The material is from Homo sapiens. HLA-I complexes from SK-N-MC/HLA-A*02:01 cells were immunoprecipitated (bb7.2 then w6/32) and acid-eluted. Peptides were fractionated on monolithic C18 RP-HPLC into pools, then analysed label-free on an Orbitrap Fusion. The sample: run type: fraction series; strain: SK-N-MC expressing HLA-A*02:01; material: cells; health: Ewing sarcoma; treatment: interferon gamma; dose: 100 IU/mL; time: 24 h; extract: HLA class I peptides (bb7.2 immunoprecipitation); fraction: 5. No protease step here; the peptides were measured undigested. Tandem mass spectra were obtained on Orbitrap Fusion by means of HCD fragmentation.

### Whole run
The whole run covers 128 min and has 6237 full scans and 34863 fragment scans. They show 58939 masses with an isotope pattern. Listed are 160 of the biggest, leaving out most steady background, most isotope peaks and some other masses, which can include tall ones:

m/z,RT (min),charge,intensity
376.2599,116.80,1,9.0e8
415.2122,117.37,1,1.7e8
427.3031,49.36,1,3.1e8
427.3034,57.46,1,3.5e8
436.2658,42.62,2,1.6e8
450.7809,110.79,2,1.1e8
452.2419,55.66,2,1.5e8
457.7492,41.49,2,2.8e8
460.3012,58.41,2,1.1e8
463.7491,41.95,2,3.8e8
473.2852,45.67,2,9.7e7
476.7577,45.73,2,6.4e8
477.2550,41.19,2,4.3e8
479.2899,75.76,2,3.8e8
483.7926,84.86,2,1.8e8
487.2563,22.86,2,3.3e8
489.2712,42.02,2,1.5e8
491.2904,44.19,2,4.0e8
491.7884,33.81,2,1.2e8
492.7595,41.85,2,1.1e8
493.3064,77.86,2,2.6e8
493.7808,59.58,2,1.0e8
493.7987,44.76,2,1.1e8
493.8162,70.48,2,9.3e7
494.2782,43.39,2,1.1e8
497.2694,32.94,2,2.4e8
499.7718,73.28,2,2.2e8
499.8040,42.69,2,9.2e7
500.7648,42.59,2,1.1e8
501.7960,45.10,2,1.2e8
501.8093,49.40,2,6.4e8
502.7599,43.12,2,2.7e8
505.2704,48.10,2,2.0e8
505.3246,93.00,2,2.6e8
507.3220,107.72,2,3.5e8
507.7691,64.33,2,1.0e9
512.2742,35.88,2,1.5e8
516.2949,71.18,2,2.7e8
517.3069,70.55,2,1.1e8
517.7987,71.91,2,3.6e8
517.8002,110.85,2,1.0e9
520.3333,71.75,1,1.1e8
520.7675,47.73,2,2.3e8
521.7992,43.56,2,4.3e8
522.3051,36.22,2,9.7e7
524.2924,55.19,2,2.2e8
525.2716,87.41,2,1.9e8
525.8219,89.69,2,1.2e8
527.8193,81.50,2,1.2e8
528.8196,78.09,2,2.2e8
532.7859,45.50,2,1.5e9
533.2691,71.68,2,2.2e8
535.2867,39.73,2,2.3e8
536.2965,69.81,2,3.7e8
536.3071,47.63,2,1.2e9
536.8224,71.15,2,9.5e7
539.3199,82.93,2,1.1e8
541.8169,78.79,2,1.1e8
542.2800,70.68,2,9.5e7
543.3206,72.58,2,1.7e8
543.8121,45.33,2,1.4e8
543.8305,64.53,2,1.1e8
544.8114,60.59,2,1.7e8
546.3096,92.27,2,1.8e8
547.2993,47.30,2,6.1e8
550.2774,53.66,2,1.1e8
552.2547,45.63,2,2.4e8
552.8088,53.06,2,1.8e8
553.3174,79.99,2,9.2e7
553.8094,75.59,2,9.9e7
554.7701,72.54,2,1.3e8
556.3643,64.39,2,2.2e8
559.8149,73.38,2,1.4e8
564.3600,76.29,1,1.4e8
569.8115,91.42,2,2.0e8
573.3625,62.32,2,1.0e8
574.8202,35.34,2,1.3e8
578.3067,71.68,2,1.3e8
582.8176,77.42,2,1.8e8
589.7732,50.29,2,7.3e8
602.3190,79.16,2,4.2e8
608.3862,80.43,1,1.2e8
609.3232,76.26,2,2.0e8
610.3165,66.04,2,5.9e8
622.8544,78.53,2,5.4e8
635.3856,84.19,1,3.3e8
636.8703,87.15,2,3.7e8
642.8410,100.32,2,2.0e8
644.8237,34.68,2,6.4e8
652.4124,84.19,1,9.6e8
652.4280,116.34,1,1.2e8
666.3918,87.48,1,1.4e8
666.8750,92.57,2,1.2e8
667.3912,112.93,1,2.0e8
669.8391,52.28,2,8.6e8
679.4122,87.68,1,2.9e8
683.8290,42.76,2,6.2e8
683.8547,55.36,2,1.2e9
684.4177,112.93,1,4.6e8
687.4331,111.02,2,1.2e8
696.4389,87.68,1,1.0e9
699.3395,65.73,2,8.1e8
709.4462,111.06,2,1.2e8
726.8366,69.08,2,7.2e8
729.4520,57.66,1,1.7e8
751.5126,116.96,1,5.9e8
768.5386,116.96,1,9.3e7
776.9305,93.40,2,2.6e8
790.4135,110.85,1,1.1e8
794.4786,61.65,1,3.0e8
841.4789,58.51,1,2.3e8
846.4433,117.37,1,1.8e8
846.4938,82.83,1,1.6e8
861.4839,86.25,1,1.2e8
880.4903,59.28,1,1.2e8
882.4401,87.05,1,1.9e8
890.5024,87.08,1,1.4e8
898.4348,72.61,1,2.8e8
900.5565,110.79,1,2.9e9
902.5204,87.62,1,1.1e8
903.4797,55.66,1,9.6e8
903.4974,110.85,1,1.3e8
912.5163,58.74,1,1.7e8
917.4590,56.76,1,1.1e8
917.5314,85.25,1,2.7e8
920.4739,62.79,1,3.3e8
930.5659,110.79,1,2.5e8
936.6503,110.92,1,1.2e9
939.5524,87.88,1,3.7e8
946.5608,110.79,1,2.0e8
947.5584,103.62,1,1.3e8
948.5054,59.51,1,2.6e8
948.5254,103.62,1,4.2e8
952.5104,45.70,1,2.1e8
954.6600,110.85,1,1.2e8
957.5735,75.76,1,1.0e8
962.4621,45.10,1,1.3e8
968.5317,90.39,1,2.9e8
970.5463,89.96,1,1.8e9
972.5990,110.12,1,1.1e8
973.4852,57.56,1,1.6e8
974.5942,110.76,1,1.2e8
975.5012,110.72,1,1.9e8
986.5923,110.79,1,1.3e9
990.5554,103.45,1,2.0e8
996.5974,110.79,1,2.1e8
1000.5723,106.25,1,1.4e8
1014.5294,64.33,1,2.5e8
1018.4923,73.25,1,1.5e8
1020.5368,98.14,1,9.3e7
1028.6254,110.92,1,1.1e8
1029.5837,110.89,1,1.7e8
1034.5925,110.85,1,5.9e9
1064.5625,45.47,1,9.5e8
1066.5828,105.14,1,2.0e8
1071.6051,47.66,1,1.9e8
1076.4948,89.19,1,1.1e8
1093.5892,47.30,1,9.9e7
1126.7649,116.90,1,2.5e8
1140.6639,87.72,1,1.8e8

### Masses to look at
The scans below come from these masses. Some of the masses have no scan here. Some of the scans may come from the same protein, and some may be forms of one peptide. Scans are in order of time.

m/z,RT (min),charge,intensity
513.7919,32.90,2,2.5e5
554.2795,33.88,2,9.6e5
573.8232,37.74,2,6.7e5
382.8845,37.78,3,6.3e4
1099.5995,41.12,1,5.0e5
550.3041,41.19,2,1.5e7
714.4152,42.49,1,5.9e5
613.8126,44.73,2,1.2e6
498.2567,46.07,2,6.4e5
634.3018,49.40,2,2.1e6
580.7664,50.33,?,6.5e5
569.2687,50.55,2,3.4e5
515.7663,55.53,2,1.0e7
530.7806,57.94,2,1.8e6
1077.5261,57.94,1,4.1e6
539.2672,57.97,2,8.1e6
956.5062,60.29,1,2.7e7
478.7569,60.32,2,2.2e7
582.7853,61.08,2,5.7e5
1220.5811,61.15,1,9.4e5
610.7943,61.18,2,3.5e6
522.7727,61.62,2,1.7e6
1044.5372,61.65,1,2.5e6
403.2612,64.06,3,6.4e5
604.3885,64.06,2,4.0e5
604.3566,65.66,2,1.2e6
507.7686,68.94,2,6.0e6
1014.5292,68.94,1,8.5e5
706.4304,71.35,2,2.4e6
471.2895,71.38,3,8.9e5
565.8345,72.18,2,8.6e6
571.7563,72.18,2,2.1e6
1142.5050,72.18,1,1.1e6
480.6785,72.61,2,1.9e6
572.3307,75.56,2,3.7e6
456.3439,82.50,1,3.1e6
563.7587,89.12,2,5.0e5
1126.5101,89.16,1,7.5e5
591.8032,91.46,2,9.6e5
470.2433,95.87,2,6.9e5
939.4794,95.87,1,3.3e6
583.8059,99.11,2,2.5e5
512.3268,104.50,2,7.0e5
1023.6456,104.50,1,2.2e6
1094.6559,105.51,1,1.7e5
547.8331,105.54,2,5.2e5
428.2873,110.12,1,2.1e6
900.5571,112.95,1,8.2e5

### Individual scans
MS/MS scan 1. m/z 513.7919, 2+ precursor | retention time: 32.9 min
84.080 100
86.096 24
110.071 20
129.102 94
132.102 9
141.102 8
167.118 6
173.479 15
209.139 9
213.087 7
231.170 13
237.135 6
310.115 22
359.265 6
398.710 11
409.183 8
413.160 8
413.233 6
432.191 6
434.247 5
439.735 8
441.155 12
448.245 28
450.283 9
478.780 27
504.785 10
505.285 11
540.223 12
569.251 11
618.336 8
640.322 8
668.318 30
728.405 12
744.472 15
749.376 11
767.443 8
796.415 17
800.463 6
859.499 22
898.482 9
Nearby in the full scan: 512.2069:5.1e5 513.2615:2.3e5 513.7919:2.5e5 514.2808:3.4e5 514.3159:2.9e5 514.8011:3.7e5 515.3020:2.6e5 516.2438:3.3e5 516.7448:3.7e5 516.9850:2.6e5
Likeliest peptide: KMGDHVKVI
P(correct): 0.99
Fragment annotation: 84.080 [Imm-K-NH3], 86.096 [Imm-L/I], 110.071 [Imm-H], 132.102 [y1], 231.170 [y2], 310.115 [int GDH], 359.265 [y3], 398.710 [b7^2], 409.183 [int GDHV], 432.191 [b4], 439.735 [b8-NH3^2], 441.155 [int MGDH], 448.245 [b8^2], 504.785 [p-H2O^2], 505.285 [p-H2O^2 iso1], 569.251 [b5], 640.322 [a6], 668.318 [b6], 767.443 [y7], 796.415 [b7], 898.482 [y8]

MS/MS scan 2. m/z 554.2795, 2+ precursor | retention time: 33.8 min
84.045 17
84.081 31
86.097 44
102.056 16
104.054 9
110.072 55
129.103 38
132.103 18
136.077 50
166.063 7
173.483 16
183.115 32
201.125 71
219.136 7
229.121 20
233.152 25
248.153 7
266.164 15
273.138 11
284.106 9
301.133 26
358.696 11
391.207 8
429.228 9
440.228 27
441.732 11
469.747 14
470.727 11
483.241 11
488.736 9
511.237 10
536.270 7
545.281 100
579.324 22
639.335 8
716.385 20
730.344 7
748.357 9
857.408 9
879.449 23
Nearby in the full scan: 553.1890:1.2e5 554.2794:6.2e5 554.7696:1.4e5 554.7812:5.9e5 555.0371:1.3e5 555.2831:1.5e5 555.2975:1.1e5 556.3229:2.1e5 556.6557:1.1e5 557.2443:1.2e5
Likeliest peptide: EVYHKSMTL
P(correct): 0.99
Fragment annotation: 84.045 [Imm-E-H2O], 84.081 [Imm-K-NH3], 86.097 [Imm-L/I], 102.056 [a1], 104.054 [Imm-M], 110.072 [Imm-H], 132.103 [y1], 136.077 [Imm-Y], 201.125 [a2], 229.121 [b2], 233.152 [y2], 266.164 [int HK], 273.138 [int YH-CO], 301.133 [int YH], 358.696 [y6^2], 429.228 [int YHK], 440.228 [y7^2], 488.736 [b8^2], 511.237 [b4-H2O], 545.281 [p-H2O^2], 579.324 [y5], 639.335 [b5-H2O], 716.385 [y6], 857.408 [b7-H2O], 879.449 [y7]

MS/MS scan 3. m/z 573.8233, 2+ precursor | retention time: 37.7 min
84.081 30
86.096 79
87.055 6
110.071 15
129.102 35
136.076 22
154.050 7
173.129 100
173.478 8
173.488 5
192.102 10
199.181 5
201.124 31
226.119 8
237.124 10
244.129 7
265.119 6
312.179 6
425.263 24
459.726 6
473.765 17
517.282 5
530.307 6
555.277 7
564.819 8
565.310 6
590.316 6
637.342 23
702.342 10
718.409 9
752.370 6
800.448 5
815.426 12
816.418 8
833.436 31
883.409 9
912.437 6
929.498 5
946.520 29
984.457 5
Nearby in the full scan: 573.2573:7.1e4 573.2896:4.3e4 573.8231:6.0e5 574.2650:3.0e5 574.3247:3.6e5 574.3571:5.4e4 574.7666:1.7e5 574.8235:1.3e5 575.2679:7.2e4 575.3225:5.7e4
Likeliest peptide: SLIDKKDNTL
P(correct): 0.99
Fragment annotation: 84.081 [Imm-K-NH3], 86.096 [Imm-L/I], 87.055 [Imm-N], 173.129 [a2], 201.124 [b2], 244.129 [int DK], 473.765 [y8^2], 530.307 [y9^2], 564.819 [p-H2O^2], 565.310 [p-NH3^2], 590.316 [y5], 718.409 [y6], 800.448 [b7], 815.426 [y7-H2O], 833.436 [y7], 929.498 [y8-NH3], 946.520 [y8]
Probable second peptide in the scan: YTMDPDHRL (2+), giving 265.119 [b2], 425.263 [y3], 637.342 [y5], 752.370 [y6], 883.409 [y7], 984.457 [y8]

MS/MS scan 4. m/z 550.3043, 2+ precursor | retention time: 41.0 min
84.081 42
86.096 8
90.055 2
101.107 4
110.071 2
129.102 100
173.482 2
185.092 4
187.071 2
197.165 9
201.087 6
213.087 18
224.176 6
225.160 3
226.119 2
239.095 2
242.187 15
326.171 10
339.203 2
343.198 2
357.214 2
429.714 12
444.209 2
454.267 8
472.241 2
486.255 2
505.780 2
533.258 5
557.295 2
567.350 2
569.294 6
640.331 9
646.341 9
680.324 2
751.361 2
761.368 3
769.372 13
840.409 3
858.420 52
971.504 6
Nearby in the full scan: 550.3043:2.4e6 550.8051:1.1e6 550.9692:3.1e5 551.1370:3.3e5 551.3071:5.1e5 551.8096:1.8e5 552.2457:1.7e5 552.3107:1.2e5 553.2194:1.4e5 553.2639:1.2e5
Likeliest peptide: KLPDLKDAEA
P(correct): 0.99
Fragment annotation: 84.081 [Imm-K-NH3], 86.096 [Imm-L/I], 90.055 [y1], 101.107 [a1], 201.087 [y2-H2O], 224.176 [b2-H2O], 225.160 [b2-NH3], 242.187 [b2], 326.171 [int LPD], 357.214 [int DLK], 429.714 [y8^2], 444.209 [int KDAE], 454.267 [b4], 472.241 [int DLKD], 486.255 [y9^2], 505.780 [b9^2], 533.258 [y5], 567.350 [b5], 569.294 [int PDLKD], 640.331 [int PDLKDA], 646.341 [y6], 761.368 [y7], 840.409 [y8-H2O], 858.420 [y8], 971.504 [y9]

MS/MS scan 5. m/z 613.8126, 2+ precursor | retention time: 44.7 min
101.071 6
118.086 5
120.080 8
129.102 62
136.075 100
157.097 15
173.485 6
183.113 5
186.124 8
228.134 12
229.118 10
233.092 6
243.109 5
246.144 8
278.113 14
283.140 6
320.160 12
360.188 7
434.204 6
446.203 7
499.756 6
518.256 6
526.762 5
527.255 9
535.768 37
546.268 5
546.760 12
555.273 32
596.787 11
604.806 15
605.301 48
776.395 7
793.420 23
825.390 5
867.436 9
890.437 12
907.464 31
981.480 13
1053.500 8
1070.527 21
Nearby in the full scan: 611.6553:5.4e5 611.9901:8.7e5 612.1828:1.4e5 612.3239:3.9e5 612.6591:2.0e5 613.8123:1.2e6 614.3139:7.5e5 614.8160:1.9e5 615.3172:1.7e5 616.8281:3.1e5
Likeliest peptide: GVYNGKTFNQV
P(correct): 0.99
Fragment annotation: 101.071 [Imm-Q], 118.086 [y1], 120.080 [Imm-F], 129.102 [a2], 136.075 [Imm-Y], 157.097 [b2], 186.124 [int GK], 228.134 [y2-H2O], 229.118 [y2-NH3], 243.109 [int NQ], 246.144 [y2], 278.113 [int YN], 320.160 [b3], 360.188 [y3], 434.204 [b4], 526.762 [y9-H2O^2], 527.255 [y9-NH3^2], 535.768 [y9^2], 546.268 [b10-H2O^2], 546.760 [b10-NH3^2], 555.273 [b10^2], 604.806 [p-H2O^2], 605.301 [p-NH3^2], 776.395 [y7-NH3], 793.420 [y7], 867.436 [b8], 890.437 [y8-NH3], 907.464 [y8], 981.480 [b9], 1053.500 [y9-NH3], 1070.527 [y9]

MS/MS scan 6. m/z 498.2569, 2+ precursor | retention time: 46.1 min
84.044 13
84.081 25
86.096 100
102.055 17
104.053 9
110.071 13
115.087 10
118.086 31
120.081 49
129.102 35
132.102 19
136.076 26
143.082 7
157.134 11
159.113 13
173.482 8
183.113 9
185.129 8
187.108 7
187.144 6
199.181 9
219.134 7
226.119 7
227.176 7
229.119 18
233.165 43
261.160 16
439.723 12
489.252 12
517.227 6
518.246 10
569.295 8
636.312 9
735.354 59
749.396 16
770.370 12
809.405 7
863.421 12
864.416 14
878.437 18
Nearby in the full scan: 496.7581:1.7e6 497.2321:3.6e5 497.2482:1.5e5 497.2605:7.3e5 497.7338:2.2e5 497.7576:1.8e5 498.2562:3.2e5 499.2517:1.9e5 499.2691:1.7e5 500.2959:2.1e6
Likeliest peptide: FISDKDASI
P(correct): 0.55
Fragment annotation: 84.081 [Imm-K-NH3], 86.096 [Imm-L/I], 120.081 [Imm-F], 132.102 [y1], 219.134 [y2], 233.165 [a2], 261.160 [b2], 489.252 [p-H2O^2], 735.354 [y7], 864.416 [b8]

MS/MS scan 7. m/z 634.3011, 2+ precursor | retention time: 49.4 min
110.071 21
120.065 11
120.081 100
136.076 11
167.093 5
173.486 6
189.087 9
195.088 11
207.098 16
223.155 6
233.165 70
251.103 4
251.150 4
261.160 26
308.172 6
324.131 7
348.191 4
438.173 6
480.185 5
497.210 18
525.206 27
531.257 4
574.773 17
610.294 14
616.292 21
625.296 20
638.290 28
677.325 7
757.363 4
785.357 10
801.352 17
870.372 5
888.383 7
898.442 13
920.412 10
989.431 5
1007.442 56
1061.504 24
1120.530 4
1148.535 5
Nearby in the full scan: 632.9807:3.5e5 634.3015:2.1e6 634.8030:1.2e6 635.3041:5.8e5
Likeliest peptide: FLSNEGHIYST
P(correct): 0.99
Fragment annotation: 110.071 [Imm-H], 120.065 [y1], 120.081 [Imm-F], 136.076 [Imm-Y], 167.093 [int GH-CO], 189.087 [y2-H2O], 195.088 [int GH], 207.098 [y2], 223.155 [int HI-CO], 233.165 [a2], 251.103 [int YS], 251.150 [int HI], 261.160 [b2], 308.172 [int GHI], 324.131 [int EGH], 348.191 [b3], 438.173 [int NEGH], 531.257 [b9^2], 574.773 [b10^2], 625.296 [p-H2O^2], 677.325 [y6], 757.363 [a7], 785.357 [b7], 898.442 [b8], 920.412 [y8], 989.431 [y9-H2O], 1007.442 [y9], 1061.504 [b9], 1120.530 [y10], 1148.535 [b10]

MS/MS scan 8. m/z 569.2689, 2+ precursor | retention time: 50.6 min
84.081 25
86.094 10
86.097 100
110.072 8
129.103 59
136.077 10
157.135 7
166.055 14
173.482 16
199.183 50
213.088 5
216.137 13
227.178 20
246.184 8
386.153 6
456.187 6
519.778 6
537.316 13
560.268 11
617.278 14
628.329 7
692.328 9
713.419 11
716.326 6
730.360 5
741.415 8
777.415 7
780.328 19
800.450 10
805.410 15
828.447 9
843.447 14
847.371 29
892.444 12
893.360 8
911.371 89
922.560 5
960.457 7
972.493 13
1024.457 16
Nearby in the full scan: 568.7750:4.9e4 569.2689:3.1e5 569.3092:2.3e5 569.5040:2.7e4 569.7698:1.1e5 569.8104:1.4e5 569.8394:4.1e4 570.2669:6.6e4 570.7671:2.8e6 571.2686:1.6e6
Likeliest peptide: LLMDRVDEM(+15.99)
P(correct): 0.99
Fragment annotation: 86.097 [Imm-L/I], 166.055 [y1], 199.183 [a2], 227.178 [b2], 456.187 [y7^2], 560.268 [p-H2O^2], 716.326 [y6-CH4SO], 780.328 [y6], 843.447 [b7], 847.371 [y7-CH4SO], 893.360 [y7-H2O], 911.371 [y7], 960.457 [y8-CH4SO], 972.493 [b8], 1024.457 [y8]

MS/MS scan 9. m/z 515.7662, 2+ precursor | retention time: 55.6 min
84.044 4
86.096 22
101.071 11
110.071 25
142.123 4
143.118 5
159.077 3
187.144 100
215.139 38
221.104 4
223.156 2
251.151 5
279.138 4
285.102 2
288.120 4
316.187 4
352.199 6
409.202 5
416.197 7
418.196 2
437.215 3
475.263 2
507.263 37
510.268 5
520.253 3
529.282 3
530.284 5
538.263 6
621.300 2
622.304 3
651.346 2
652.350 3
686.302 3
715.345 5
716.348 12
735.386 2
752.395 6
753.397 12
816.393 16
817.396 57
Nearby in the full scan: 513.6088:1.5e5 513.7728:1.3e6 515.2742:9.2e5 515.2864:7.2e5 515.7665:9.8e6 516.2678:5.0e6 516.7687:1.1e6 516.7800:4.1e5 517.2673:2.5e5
Likeliest peptide: TLTGELHM(+15.99)I
P(correct): 0.99
Fragment annotation: 84.044 [Imm-E-H2O], 86.096 [Imm-L/I], 110.071 [Imm-H], 159.077 [int TG], 187.144 [a2], 215.139 [b2], 223.156 [int LH-CO], 251.151 [int LH], 279.138 [y2], 285.102 [int HM(+15.99)], 288.120 [int TGE], 316.187 [b3], 352.199 [y3-CH4SO], 416.197 [y3], 437.215 [int GELH], 529.282 [y4], 651.346 [y6-CH4SO], 715.345 [y6], 752.395 [b7], 816.393 [y7]

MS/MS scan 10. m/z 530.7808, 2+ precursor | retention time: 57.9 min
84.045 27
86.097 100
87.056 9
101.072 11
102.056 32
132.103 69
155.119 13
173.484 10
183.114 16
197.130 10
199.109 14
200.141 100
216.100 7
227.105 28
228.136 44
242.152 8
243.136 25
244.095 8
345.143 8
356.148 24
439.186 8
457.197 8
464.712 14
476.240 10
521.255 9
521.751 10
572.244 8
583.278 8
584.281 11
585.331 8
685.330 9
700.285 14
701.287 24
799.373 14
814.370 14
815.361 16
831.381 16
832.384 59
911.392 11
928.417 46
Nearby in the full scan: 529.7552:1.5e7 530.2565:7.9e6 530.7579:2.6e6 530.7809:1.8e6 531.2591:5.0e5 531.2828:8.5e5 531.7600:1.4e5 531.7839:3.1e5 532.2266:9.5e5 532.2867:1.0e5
Likeliest peptide: TQLELSEQL
P(correct): 0.40
Other contenders: LLQETSEQL [0.20]
The fragments do not clearly separate these candidates.
Fragment annotation for the first candidate: 84.045 [Imm-E-H2O], 86.097 [Imm-L/I], 101.072 [Imm-Q], 102.056 [Imm-E], 132.103 [y1], 242.152 [y2-H2O], 243.136 [y2-NH3], 345.143 [int SEQ], 476.240 [y4], 585.331 [b5]

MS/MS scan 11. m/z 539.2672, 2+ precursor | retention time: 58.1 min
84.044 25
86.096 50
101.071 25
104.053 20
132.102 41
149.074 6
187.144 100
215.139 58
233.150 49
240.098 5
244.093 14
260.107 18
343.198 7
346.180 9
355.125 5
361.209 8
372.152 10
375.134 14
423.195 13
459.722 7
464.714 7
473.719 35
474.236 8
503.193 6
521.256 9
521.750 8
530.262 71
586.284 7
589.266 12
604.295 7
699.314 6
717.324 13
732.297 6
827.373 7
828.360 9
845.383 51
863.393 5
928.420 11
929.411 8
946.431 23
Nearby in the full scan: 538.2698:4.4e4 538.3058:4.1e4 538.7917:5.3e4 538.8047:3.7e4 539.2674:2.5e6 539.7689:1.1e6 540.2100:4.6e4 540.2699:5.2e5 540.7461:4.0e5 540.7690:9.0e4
Likeliest peptide: TLMQDQQTL
P(correct): 0.99
Fragment annotation: 84.044 [Imm-Q-NH3], 86.096 [Imm-L/I], 101.071 [Imm-Q], 104.053 [Imm-M], 132.102 [y1], 187.144 [a2], 215.139 [b2], 233.150 [y2], 244.093 [int QD], 260.107 [int MQ], 343.198 [y3-H2O], 346.180 [b3], 361.209 [y3], 372.152 [int QDQ], 375.134 [int MQD], 474.236 [b4], 503.193 [int MQDQ], 530.262 [p-H2O^2], 586.284 [y5-H2O], 589.266 [b5], 604.295 [y5], 699.314 [b6-H2O], 717.324 [b6], 827.373 [b7-H2O], 828.360 [b7-NH3], 845.383 [b7], 863.393 [y7], 928.420 [b8-H2O], 929.411 [b8-NH3], 946.431 [b8]

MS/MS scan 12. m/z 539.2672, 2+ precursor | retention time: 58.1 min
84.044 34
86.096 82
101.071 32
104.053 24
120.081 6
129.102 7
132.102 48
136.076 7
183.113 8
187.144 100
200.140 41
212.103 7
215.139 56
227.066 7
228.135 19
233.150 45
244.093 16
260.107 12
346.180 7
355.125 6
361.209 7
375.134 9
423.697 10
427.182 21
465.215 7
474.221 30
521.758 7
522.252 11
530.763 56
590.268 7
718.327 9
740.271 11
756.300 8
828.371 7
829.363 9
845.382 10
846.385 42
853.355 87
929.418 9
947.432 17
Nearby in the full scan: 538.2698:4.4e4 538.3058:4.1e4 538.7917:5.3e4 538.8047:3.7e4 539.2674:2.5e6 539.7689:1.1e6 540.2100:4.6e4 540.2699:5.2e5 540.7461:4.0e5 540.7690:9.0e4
The same precursor as scan 11 and at about the same time. The peaks in common include scan 11's b2, b3, b7, y1, y2 and y3.
Likeliest peptide: TLMQDQQTL
P(correct): 0.99
Fragment annotation: 84.044 [Imm-Q-NH3], 86.096 [Imm-L/I], 101.071 [Imm-Q], 104.053 [Imm-M], 132.102 [y1], 187.144 [a2], 215.139 [b2], 233.150 [y2], 244.093 [int QD], 260.107 [int MQ], 346.180 [b3], 361.209 [y3], 375.134 [int MQD], 845.382 [b7]

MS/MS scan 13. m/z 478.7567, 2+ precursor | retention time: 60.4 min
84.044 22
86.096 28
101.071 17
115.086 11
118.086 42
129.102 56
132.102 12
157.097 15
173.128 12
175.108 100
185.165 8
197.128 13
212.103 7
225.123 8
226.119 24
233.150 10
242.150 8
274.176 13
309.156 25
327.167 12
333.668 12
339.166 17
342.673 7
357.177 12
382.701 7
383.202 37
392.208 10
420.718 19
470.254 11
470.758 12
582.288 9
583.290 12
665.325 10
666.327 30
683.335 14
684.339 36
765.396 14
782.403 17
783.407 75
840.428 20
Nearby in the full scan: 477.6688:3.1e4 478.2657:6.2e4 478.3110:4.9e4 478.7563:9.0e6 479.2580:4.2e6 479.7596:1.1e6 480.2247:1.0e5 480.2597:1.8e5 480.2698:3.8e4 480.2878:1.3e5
Likeliest peptide: QLDPQTVGV
P(correct): 0.99
Fragment annotation: 84.044 [Imm-Q-NH3], 86.096 [Imm-L/I], 101.071 [a1], 118.086 [y1], 157.097 [y2-H2O], 175.108 [y2], 225.123 [b2-NH3], 242.150 [b2], 274.176 [y3], 309.156 [int PQT-H2O], 327.167 [int PQT], 339.166 [b3-H2O], 357.177 [b3], 582.288 [b5], 665.325 [b6-H2O], 683.335 [b6], 782.403 [b7]

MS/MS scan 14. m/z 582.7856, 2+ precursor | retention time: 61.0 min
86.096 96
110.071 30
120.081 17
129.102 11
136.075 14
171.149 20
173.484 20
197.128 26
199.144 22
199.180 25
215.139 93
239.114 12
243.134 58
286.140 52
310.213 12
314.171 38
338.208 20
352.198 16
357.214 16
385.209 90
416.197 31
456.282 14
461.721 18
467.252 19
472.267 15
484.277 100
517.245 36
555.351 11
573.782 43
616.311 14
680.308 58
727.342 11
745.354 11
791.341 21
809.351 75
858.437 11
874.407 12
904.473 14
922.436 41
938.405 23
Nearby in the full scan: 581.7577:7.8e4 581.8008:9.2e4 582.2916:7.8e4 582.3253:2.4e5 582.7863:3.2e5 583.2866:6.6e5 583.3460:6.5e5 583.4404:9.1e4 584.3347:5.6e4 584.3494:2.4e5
Likeliest peptide: ELIEYTHM(+15.99)L
P(correct): 0.99
Fragment annotation: 86.096 [Imm-L/I], 110.071 [Imm-H], 136.075 [Imm-Y], 215.139 [a2], 239.114 [int TH], 243.134 [b2], 338.208 [b3-H2O], 352.198 [y3-CH4SO], 416.197 [y3], 461.721 [y7^2], 467.252 [b4-H2O], 517.245 [y4], 573.782 [p-H2O^2], 616.311 [y5-CH4SO], 680.308 [y5], 745.354 [y6-CH4SO], 791.341 [y6-H2O], 809.351 [y6], 858.437 [y7-CH4SO], 922.436 [y7]

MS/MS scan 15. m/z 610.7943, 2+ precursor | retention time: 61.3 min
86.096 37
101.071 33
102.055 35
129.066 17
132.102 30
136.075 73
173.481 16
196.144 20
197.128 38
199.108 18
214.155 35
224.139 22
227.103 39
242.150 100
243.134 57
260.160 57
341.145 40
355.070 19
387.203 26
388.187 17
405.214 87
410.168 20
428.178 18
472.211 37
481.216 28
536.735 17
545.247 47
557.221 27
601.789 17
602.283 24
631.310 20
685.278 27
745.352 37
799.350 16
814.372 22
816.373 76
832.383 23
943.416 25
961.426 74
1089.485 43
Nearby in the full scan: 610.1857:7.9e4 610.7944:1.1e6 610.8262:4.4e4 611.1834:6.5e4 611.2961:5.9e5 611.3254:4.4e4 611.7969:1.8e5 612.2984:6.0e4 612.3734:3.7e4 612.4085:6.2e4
Likeliest peptide: QLYPENSEQL
P(correct): 0.99
Fragment annotation: 86.096 [Imm-L/I], 101.071 [a1], 102.055 [Imm-E], 132.102 [y1], 136.075 [Imm-Y], 199.108 [int PE-CO], 214.155 [a2], 224.139 [b2-H2O], 227.103 [int PE], 242.150 [b2], 243.134 [y2-NH3], 260.160 [y2], 341.145 [int PEN], 387.203 [b3-H2O], 388.187 [b3-NH3], 405.214 [b3], 428.178 [int PENS], 557.221 [int PENSE], 601.789 [p-H2O^2], 602.283 [p-NH3^2], 631.310 [b5], 685.278 [int PENSEQ], 745.352 [b6], 799.350 [y7-NH3], 814.372 [b7-H2O], 816.373 [y7], 832.383 [b7], 943.416 [b8-H2O], 961.426 [b8], 1089.485 [b9]

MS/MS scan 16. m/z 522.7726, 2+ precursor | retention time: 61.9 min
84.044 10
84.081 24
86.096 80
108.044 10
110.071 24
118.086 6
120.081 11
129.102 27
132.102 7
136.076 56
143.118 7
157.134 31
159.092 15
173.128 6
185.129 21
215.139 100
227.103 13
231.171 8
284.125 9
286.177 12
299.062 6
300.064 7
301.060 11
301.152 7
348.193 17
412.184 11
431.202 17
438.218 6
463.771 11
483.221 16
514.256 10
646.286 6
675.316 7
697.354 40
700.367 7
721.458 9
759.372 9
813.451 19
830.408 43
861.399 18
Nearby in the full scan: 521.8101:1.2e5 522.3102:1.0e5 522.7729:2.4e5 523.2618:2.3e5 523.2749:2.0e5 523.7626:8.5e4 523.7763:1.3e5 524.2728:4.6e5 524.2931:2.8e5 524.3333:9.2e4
Likeliest peptide: ALYPEGQAPV
P(correct): 0.99
Fragment annotation: 84.044 [Imm-E-H2O], 86.096 [Imm-L/I], 118.086 [y1], 136.076 [Imm-Y], 157.134 [a2], 185.129 [b2], 215.139 [y2], 227.103 [int PE], 284.125 [int PEG], 286.177 [y3], 348.193 [b3], 412.184 [int PEGQ], 483.221 [int PEGQA], 514.256 [p-NH3^2], 697.354 [y7], 759.372 [b7], 830.408 [b8]

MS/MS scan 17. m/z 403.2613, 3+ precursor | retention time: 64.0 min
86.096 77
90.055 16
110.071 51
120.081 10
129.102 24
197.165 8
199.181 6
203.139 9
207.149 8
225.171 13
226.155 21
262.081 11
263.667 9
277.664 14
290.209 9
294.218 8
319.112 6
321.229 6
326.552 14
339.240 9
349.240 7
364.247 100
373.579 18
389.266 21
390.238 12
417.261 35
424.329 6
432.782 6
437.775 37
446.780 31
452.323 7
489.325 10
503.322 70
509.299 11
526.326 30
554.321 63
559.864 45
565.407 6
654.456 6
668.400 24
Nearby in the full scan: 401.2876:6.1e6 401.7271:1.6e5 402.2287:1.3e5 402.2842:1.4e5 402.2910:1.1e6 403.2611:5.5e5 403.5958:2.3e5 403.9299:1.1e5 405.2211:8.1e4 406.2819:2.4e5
Likeliest peptide: RLFHPKLIIA
P(correct): 0.99
Fragment annotation: 86.096 [Imm-L/I], 90.055 [y1], 110.071 [Imm-H], 120.081 [Imm-F], 203.139 [y2], 226.155 [int PK], 277.664 [b4^2], 339.240 [int PKL], 389.266 [a3], 390.238 [b6^2], 417.261 [b3], 437.775 [b7-H2O^2], 446.780 [b7^2], 452.323 [int PKLI], 503.322 [b8^2], 526.326 [a4], 554.321 [b4], 559.864 [b9^2], 565.407 [int PKLII], 654.456 [y6]

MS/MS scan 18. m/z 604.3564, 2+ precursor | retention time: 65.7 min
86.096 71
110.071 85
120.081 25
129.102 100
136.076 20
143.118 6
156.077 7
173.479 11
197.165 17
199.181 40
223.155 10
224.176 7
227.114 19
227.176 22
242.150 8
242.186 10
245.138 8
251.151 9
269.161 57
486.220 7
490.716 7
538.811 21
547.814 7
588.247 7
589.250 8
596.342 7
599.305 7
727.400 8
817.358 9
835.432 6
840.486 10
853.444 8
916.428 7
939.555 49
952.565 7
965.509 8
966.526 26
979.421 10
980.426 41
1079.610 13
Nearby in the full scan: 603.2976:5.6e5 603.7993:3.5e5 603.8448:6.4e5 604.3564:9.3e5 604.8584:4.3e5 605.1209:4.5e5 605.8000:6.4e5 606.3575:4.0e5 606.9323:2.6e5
Likeliest peptide: KLLQEDLVHI
P(correct): 0.99
Fragment annotation: 86.096 [Imm-L/I], 110.071 [Imm-H], 199.181 [int LL-CO], 224.176 [b2-H2O], 227.176 [int LL], 242.150 [int LQ], 242.186 [b2], 251.151 [y2-H2O], 269.161 [y2], 486.220 [int LQED], 538.811 [b9^2], 596.342 [y5], 727.400 [b6], 835.432 [y7-H2O], 840.486 [b7], 853.444 [y7], 939.555 [b8], 966.526 [y8], 1079.610 [y9]

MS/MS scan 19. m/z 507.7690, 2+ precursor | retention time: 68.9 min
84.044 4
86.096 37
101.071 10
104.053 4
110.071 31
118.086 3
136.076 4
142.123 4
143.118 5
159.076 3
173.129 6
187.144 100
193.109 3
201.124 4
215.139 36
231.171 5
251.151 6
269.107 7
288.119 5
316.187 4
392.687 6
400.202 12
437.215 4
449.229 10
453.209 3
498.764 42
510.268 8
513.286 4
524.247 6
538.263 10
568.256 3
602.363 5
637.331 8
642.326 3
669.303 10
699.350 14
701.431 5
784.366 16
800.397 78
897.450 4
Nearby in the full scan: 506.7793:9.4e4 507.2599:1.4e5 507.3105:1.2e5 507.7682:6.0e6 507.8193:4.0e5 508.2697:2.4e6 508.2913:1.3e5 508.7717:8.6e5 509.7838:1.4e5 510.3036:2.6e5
Compared with scan 9, the neutral mass is about 15.99 Da lighter. Shared peaks include that scan's b2 and b3. Shifted by that mass: that scan's y3 to 400.202, y4 to 513.286, y6 to 699.350, y7 to 800.397.
Likeliest peptide: TLTGELHMI
P(correct): 0.98
Fragment annotation: 84.044 [Imm-E-H2O], 86.096 [Imm-L/I], 104.053 [Imm-M], 110.071 [Imm-H], 159.076 [int TG], 187.144 [a2], 215.139 [b2], 251.151 [int LH], 269.107 [int HM], 288.119 [int TGE], 316.187 [b3], 400.202 [y3], 437.215 [int GELH], 498.764 [p-H2O^2], 513.286 [y4], 642.326 [y5], 699.350 [y6], 800.397 [y7]
Probable second peptide in the scan: SLHDAIM(+15.99)IV (2+), giving 118.086 [y1], 201.124 [b2], 231.171 [y2], 453.209 [b4], 524.247 [b5], 637.331 [b6], 784.366 [b7], 897.450 [b8]

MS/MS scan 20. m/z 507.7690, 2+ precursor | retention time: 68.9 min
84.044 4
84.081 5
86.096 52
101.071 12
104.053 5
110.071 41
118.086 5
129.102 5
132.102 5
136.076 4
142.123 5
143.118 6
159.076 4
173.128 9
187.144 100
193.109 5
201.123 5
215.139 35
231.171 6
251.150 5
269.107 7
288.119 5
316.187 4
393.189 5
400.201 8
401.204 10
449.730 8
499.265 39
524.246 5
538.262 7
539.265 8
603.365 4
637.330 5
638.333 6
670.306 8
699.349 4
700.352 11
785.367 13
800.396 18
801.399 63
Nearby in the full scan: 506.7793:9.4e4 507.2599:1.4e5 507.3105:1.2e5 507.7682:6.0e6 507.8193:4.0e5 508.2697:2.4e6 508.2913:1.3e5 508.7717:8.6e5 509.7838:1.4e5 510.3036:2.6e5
Same precursor as scan 19 and at about the same time. Shared peaks include scan 19's b2, b3, y3, y6 and y7.
Likeliest peptide: TLTGELHMI
P(correct): 0.95
Fragment annotation: 84.044 [Imm-E-H2O], 86.096 [Imm-L/I], 104.053 [Imm-M], 110.071 [Imm-H], 132.102 [y1], 159.076 [int TG], 187.144 [a2], 215.139 [b2], 251.150 [int LH], 269.107 [int HM], 288.119 [int TGE], 316.187 [b3], 400.201 [y3], 401.204 [int LTGE], 699.349 [y6], 800.396 [y7]

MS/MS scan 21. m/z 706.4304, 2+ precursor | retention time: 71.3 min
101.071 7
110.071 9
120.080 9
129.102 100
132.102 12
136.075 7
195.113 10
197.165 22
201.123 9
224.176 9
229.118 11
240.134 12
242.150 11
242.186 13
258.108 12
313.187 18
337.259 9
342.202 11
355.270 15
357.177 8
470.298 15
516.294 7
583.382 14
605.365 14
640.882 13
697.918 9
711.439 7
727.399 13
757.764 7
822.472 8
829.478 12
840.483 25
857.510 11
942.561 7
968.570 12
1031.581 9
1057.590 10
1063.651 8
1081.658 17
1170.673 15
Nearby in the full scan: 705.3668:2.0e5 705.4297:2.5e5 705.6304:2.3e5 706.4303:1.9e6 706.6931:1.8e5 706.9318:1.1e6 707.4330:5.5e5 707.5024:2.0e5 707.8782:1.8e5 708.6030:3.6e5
Likeliest peptide: KLIDIQEKIQAL
P(correct): 0.99
Fragment annotation: 101.071 [Imm-Q], 132.102 [y1], 201.123 [int ID-CO], 224.176 [b2-H2O], 229.118 [int ID], 242.150 [int IQ], 242.186 [b2], 258.108 [int QE], 313.187 [y3-H2O], 337.259 [b3-H2O], 342.202 [int LID], 355.270 [b3], 357.177 [int DIQ], 470.298 [b4], 583.382 [b5], 605.365 [b10^2], 640.882 [b11^2], 697.918 [p-NH3^2], 711.439 [b6], 822.472 [b7-H2O], 829.478 [y7], 840.483 [b7], 942.561 [y8], 968.570 [b8], 1057.590 [y9], 1063.651 [b9-H2O], 1081.658 [b9], 1170.673 [y10]

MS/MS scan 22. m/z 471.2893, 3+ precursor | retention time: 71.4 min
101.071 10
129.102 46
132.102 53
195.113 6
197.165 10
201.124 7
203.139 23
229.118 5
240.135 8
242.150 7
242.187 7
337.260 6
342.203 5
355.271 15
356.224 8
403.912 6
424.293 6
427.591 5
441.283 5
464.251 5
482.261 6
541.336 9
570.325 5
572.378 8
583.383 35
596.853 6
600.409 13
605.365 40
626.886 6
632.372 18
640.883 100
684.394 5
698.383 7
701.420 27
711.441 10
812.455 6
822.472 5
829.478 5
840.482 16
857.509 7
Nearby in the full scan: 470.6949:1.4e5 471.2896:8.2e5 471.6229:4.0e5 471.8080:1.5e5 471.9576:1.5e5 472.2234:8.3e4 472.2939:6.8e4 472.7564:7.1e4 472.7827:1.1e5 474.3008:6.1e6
Same neutral mass as scan 21, at another charge and at about the same time. Recurring here: that scan's b3, b5, b6, b7, b10^2, b11^2, y1 and y7.
Likeliest peptide: KLIDIQEKIQAL
P(correct): 0.99
Fragment annotation: 101.071 [Imm-Q], 132.102 [y1], 201.124 [int ID-CO], 203.139 [y2], 229.118 [int ID], 242.150 [int IQ], 242.187 [b2], 337.260 [b3-H2O], 342.203 [int LID], 355.271 [b3], 356.224 [b6^2], 441.283 [int KIQA], 541.336 [b9^2], 572.378 [y5], 583.383 [b5], 596.853 [b10-NH3^2], 605.365 [b10^2], 632.372 [b11-NH3^2], 640.883 [b11^2], 684.394 [y6-NH3], 701.420 [y6], 711.441 [b6], 812.455 [y7-NH3], 822.472 [b7-H2O], 829.478 [y7], 840.482 [b7]

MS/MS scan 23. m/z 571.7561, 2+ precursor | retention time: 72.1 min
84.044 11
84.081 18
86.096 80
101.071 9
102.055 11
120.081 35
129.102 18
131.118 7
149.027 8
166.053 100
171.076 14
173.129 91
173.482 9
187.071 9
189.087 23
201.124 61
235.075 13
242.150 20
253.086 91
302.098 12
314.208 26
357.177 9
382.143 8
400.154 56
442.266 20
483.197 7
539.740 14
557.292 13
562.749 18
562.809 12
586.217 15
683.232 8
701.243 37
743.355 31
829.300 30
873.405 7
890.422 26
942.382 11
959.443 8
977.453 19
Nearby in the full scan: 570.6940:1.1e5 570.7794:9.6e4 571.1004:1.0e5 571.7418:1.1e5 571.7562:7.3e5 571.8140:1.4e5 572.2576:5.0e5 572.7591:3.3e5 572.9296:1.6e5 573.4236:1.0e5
Likeliest peptide: SLLQDGEFSM(+15.99)
P(correct): 0.99
Fragment annotation: 84.044 [Imm-E-H2O], 86.096 [Imm-L/I], 101.071 [Imm-Q], 102.055 [Imm-E], 120.081 [Imm-F], 166.053 [y1], 173.129 [a2], 187.071 [int GE], 189.087 [y2-CH4SO], 201.124 [b2], 235.075 [y2-H2O], 242.150 [int LQ], 253.086 [y2], 302.098 [int DGE], 314.208 [b3], 357.177 [int LQD], 382.143 [y3-H2O], 400.154 [y3], 442.266 [b4], 557.292 [b5], 562.749 [p-H2O^2], 586.217 [y5], 683.232 [y6-H2O], 701.243 [y6], 743.355 [b7], 829.300 [y7], 873.405 [b8-NH3], 890.422 [b8], 942.382 [y8], 959.443 [b9-H2O], 977.453 [b9]

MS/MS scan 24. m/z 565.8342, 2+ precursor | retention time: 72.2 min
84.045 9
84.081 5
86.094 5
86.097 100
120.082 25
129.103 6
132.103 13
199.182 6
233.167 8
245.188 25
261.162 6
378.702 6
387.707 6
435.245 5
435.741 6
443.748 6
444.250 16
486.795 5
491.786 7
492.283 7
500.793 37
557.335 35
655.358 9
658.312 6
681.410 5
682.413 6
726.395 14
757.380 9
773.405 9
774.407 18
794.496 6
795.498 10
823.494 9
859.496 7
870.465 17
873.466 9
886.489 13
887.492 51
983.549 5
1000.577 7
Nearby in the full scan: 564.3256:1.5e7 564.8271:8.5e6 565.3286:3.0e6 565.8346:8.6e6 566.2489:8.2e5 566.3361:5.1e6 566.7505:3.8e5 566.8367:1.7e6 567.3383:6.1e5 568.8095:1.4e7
Likeliest peptide: QLM(+15.99)REVLLL
P(correct): 0.65
Other contenders: KSLDLIESLL [0.05]
The fragments do not clearly separate these candidates.
Fragment annotation for the first candidate: 84.045 [Imm-E-H2O], 86.097 [Imm-L/I], 132.103 [y1], 245.188 [y2], 443.748 [b7^2], 773.405 [b6], 886.489 [b7]

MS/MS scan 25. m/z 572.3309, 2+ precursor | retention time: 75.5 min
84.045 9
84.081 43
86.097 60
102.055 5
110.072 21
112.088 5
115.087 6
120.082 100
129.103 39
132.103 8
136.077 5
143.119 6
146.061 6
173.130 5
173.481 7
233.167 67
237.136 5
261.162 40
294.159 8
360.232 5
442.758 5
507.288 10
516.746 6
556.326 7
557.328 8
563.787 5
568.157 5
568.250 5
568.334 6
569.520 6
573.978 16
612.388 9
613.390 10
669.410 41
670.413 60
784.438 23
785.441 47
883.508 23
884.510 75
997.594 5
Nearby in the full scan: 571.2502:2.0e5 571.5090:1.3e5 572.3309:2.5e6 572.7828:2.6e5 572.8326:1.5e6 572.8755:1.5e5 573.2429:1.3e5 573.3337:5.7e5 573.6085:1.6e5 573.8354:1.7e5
Likeliest peptide: FLVDGPRVQL
P(correct): 0.99
Fragment annotation: 84.045 [Imm-Q-NH3], 86.097 [Imm-L/I], 112.088 [Imm-R-NH3], 120.082 [Imm-F], 132.103 [y1], 233.167 [a2], 261.162 [b2], 360.232 [b3], 442.758 [b8^2], 612.388 [y5], 669.410 [y6], 784.438 [y7], 785.441 [b7], 883.508 [y8], 884.510 [b8]

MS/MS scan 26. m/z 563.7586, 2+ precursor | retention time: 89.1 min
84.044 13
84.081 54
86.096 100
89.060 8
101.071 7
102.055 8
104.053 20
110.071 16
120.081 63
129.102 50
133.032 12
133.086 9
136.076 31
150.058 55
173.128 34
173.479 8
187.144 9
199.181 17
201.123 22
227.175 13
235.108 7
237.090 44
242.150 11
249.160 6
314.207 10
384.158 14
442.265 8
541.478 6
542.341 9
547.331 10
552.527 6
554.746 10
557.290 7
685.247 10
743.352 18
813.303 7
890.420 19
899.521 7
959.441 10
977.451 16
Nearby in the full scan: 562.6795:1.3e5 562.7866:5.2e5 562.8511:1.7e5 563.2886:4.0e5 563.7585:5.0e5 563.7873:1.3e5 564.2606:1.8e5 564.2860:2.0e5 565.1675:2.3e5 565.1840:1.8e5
Compared with scan 23, this peptide measures about 15.99 Da lighter. Shared peaks include that scan's b2, b3, b4, b5, b7, b8 and b9. Shifted by that mass: that scan's y1 to 150.058, y2 to 237.090, y3 to 384.158, y6 to 685.247, y7 to 813.303.
Likeliest peptide: SLLQDGEFSM
P(correct): 0.99
Fragment annotation: 84.044 [Imm-E-H2O], 86.096 [Imm-L/I], 101.071 [Imm-Q], 102.055 [Imm-E], 104.053 [Imm-M], 120.081 [Imm-F], 150.058 [y1], 173.128 [a2], 199.181 [int LL-CO], 201.123 [b2], 227.175 [int LL], 235.108 [int FS], 237.090 [y2], 242.150 [int LQ], 314.207 [b3], 384.158 [y3], 442.265 [b4], 554.746 [p-H2O^2], 557.290 [b5], 685.247 [y6], 743.352 [b7], 813.303 [y7], 890.420 [b8], 959.441 [b9-H2O], 977.451 [b9]

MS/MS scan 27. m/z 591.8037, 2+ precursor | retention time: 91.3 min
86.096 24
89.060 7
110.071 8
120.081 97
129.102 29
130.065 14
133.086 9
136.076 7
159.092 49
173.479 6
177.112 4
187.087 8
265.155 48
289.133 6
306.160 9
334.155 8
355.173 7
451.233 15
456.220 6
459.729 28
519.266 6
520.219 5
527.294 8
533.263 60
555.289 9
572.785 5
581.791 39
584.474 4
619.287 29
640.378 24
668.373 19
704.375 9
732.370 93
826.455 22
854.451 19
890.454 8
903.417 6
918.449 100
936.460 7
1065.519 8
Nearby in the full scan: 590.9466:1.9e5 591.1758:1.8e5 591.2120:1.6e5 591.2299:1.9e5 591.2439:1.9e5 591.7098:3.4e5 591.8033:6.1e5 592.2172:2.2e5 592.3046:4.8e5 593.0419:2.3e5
Likeliest peptide: RM(+15.99)DTVIWFV
P(correct): 0.99
Fragment annotation: 86.096 [Imm-L/I], 120.081 [Imm-F], 159.092 [Imm-W], 265.155 [y2], 306.160 [int WF-CO], 334.155 [int WF], 355.173 [b3-CH4SO], 451.233 [y3], 456.220 [b4-CH4SO], 459.729 [b7^2], 520.219 [b4], 533.263 [b8^2], 555.289 [b5-CH4SO], 619.287 [b5], 668.373 [b6-CH4SO], 704.375 [a6], 732.370 [b6], 854.451 [b7-CH4SO], 890.454 [a7], 918.449 [b7], 1065.519 [b8]

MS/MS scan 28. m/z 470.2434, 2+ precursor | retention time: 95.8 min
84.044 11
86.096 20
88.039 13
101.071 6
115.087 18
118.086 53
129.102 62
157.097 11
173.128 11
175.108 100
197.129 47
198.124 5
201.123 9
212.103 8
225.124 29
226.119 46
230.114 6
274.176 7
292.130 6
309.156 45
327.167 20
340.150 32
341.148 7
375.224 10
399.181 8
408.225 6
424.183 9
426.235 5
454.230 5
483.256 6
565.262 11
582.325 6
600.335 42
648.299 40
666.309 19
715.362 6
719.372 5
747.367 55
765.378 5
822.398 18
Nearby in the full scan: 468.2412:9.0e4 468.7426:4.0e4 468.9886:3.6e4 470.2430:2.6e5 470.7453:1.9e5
Compared with scan 13, this peptide measures about 17.03 Da lighter. The peaks in common include that scan's y1, y2 and y3. Moved by the same mass: scan 13's b2 to 225.124, b3 to 340.150, b5 to 565.262, b6 to 666.309, b7 to 765.378.
Likeliest peptide: (-17.03)-QLDPQTVGV
P(correct): 0.99
Fragment annotation: 84.044 [a1], 86.096 [Imm-L/I], 88.039 [Imm-D], 101.071 [Imm-Q], 118.086 [y1], 157.097 [y2-H2O], 173.128 [int TV-CO], 175.108 [y2], 197.129 [a2], 198.124 [int PQ-CO], 201.123 [int TV], 212.103 [int QT-H2O], 225.124 [b2], 226.119 [int PQ], 230.114 [int QT], 274.176 [y3], 309.156 [int PQT-H2O], 327.167 [int PQT], 340.150 [b3], 341.148 [int DPQ], 375.224 [y4], 426.235 [int PQTV], 454.230 [int LDPQ], 483.256 [int PQTVG], 565.262 [b5], 582.325 [y6-H2O], 600.335 [y6], 648.299 [b6-H2O], 666.309 [b6], 715.362 [y7], 747.367 [b7-H2O], 765.378 [b7], 822.398 [b8]

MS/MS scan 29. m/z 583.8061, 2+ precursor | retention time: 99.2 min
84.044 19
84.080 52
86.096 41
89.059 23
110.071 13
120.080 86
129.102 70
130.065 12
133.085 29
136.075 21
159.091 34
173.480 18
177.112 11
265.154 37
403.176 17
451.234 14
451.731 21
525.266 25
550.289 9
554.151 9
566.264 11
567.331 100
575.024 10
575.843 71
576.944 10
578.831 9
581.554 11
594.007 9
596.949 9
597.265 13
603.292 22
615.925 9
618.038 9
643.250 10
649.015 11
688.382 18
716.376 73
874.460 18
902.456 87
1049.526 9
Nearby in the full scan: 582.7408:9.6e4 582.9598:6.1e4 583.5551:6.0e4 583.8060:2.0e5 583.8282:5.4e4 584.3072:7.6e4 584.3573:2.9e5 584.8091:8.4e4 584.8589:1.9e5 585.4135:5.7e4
Compared with scan 27, this peptide measures about 16.00 Da lighter. Shared peaks include that scan's y2 and y3. Shifted by that mass, divided by the ion's charge: scan 27's b5 to 603.292, b6 to 716.376, b7 to 902.456, b7^2 to 451.731, b8 to 1049.526.
Likeliest peptide: RMDTVIWFV
P(correct): 0.99
Fragment annotation: 86.096 [Imm-L/I], 120.080 [Imm-F], 159.091 [Imm-W], 265.154 [y2], 403.176 [b3], 451.234 [y3], 451.731 [b7^2], 525.266 [b8^2], 603.292 [b5], 688.382 [a6], 716.376 [b6], 874.460 [a7], 902.456 [b7], 1049.526 [b8]

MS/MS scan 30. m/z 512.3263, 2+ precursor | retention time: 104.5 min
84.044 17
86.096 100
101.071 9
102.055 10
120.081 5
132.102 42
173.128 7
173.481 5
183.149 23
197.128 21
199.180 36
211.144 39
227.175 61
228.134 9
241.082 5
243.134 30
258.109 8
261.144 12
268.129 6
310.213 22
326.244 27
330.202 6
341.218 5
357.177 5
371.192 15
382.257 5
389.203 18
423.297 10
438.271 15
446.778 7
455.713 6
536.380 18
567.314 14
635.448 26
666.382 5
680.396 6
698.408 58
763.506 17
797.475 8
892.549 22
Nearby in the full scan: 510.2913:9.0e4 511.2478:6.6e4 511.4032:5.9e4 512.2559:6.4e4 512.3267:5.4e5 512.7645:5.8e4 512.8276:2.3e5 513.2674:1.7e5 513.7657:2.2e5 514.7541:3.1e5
Likeliest peptide: ILVPLVQEI
P(correct): 0.99
Fragment annotation: 84.044 [Imm-E-H2O], 86.096 [Imm-L/I], 101.071 [Imm-Q], 102.055 [Imm-E], 132.102 [y1], 183.149 [int PL-CO], 197.128 [int VP], 199.180 [a2], 211.144 [int PL], 227.175 [b2], 228.134 [int VQ], 243.134 [y2-H2O], 258.109 [int QE], 261.144 [y2], 310.213 [int LVP], 326.244 [b3], 341.218 [int LVQ], 357.177 [int VQE], 371.192 [y3-H2O], 389.203 [y3], 423.297 [b4], 438.271 [int PLVQ], 536.380 [b5], 567.314 [int PLVQE], 635.448 [b6], 680.396 [y6-H2O], 698.408 [y6], 763.506 [b7], 797.475 [y7], 892.549 [b8]

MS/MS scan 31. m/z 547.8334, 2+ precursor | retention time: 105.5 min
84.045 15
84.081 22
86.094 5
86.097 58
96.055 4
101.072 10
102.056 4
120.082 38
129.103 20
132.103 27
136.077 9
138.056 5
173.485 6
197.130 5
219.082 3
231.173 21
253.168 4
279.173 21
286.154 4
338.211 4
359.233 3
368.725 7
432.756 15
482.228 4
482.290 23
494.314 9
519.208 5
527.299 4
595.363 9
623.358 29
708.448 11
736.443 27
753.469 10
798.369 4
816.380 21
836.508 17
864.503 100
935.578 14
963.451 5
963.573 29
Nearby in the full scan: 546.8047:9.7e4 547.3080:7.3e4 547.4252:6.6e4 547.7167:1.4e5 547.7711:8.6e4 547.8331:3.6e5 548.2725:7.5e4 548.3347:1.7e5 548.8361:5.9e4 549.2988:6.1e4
Likeliest peptide: (-17.03)-QIIRELQVL
P(correct): 0.99
Fragment annotation: 84.045 [a1], 86.097 [Imm-L/I], 101.072 [Imm-Q], 102.056 [Imm-E], 132.103 [y1], 197.130 [a2], 231.173 [y2], 286.154 [int RE], 338.211 [b3], 359.233 [y3], 368.725 [b6^2], 432.756 [b7^2], 482.290 [b8^2], 494.314 [b4], 527.299 [int RELQ], 595.363 [a5], 623.358 [b5], 708.448 [a6], 736.443 [b6], 836.508 [a7], 864.503 [b7], 935.578 [a8], 963.573 [b8]

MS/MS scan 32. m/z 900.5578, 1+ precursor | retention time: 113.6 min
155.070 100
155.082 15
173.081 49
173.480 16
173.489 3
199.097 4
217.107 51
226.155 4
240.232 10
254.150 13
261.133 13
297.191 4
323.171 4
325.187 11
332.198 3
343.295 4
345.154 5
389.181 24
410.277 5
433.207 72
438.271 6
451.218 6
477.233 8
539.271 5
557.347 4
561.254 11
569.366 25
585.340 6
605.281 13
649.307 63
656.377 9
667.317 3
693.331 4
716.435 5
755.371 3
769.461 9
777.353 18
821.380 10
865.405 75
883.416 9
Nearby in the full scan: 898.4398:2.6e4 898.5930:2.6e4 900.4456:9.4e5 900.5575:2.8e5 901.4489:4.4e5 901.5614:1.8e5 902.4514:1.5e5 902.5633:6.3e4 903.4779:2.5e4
Likeliest peptide: ALFPGVALL
P(correct): 0.90
Fragment annotation: 332.198 [b3], 557.347 [a6], 569.366 [y6], 585.340 [b6], 656.377 [b7], 716.435 [y7], 769.461 [b8]

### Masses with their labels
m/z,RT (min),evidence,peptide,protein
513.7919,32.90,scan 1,KMGDHVKVI,SUPT5H
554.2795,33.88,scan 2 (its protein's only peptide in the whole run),EVYHKSMTL,PSMA5 (rests on one peptide)
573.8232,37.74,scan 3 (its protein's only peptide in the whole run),SLIDKKDNTL,PLXND1 (rests on one peptide)
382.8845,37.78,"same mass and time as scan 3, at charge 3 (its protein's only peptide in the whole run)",SLIDKKDNTL,PLXND1 (rests on one peptide)
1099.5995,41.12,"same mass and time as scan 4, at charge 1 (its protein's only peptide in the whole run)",KLPDLKDAEA,TOMM20 (rests on one peptide)
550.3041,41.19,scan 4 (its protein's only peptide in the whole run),KLPDLKDAEA,TOMM20 (rests on one peptide)
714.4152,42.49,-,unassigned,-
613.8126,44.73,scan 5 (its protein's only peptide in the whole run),GVYNGKTFNQV,RPS15 (rests on one peptide)
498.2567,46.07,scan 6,FISDKDASI (uncertain),"PDIA3, if the peptide is right"
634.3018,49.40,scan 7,FLSNEGHIYST,RPA2
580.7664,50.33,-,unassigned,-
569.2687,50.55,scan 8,LLMDRVDEM(+15.99),EIF3H
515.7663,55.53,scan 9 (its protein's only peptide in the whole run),TLTGELHM(+15.99)I,MPDZ (rests on one peptide)
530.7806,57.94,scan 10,TQLELSEQL (only a guess),-
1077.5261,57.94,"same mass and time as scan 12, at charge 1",TLMQDQQTL,PCM1
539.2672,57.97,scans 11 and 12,TLMQDQQTL,PCM1
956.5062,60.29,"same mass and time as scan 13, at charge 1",QLDPQTVGV,SUPT5H
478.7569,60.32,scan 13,QLDPQTVGV,SUPT5H
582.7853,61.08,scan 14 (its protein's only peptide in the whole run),ELIEYTHM(+15.99)L,ATP6V0A2 (rests on one peptide)
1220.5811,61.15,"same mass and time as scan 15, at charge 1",QLYPENSEQL,BUD23
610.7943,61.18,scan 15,QLYPENSEQL,BUD23
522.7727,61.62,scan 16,ALYPEGQAPV,TAGLN2
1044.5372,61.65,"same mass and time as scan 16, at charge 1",ALYPEGQAPV,TAGLN2
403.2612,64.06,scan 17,RLFHPKLIIA,SHMT1
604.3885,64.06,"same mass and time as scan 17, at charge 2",RLFHPKLIIA,SHMT1
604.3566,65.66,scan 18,KLLQEDLVHI,PLEKHA7
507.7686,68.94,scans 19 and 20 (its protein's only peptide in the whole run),TLTGELHMI,MPDZ (rests on one peptide)
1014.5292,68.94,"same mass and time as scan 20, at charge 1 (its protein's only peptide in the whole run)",TLTGELHMI,MPDZ (rests on one peptide)
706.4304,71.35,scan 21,KLIDIQEKIQAL,PCM1
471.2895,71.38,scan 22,KLIDIQEKIQAL,PCM1
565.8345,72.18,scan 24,QLM(+15.99)REVLLL (uncertain),"DTX3L, if the peptide is right"
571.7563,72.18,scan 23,SLLQDGEFSM(+15.99),PFN1
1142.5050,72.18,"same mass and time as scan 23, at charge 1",SLLQDGEFSM(+15.99),PFN1
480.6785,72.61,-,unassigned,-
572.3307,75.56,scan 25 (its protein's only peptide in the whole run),FLVDGPRVQL,ZSWIM1 (rests on one peptide)
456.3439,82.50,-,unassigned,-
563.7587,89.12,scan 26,SLLQDGEFSM,PFN1
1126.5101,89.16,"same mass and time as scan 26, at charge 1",SLLQDGEFSM,PFN1
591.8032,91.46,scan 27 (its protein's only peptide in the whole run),RM(+15.99)DTVIWFV,SLC26A2 (rests on one peptide)
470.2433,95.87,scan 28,(-17.03)-QLDPQTVGV,SUPT5H
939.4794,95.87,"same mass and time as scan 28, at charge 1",(-17.03)-QLDPQTVGV,SUPT5H
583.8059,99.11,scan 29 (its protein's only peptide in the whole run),RMDTVIWFV,SLC26A2 (rests on one peptide)
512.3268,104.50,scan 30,ILVPLVQEI,TMEM209
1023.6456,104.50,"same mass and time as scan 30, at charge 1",ILVPLVQEI,TMEM209
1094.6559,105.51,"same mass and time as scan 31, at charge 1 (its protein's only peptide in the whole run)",(-17.03)-QIIRELQVL,MAP2K1 (or a close relative) (rests on one peptide)
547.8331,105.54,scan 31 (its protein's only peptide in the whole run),(-17.03)-QIIRELQVL,MAP2K1 (or a close relative) (rests on one peptide)
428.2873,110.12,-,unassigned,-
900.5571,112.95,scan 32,ALFPGVALL,PDIA3

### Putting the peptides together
- Scans 1, 13 and 28: 2 peptides of Transcription elongation factor SPT5 (SUPT5H, O00267). These scans cover residues 473-481 and 541-549 of its 1087 residues.
- Scans 11, 12, 21 and 22: 2 peptides of Pericentriolar material 1 protein (PCM1, Q15154). These scans cover residues 755-766 and 1019-1027 of its 2024 residues.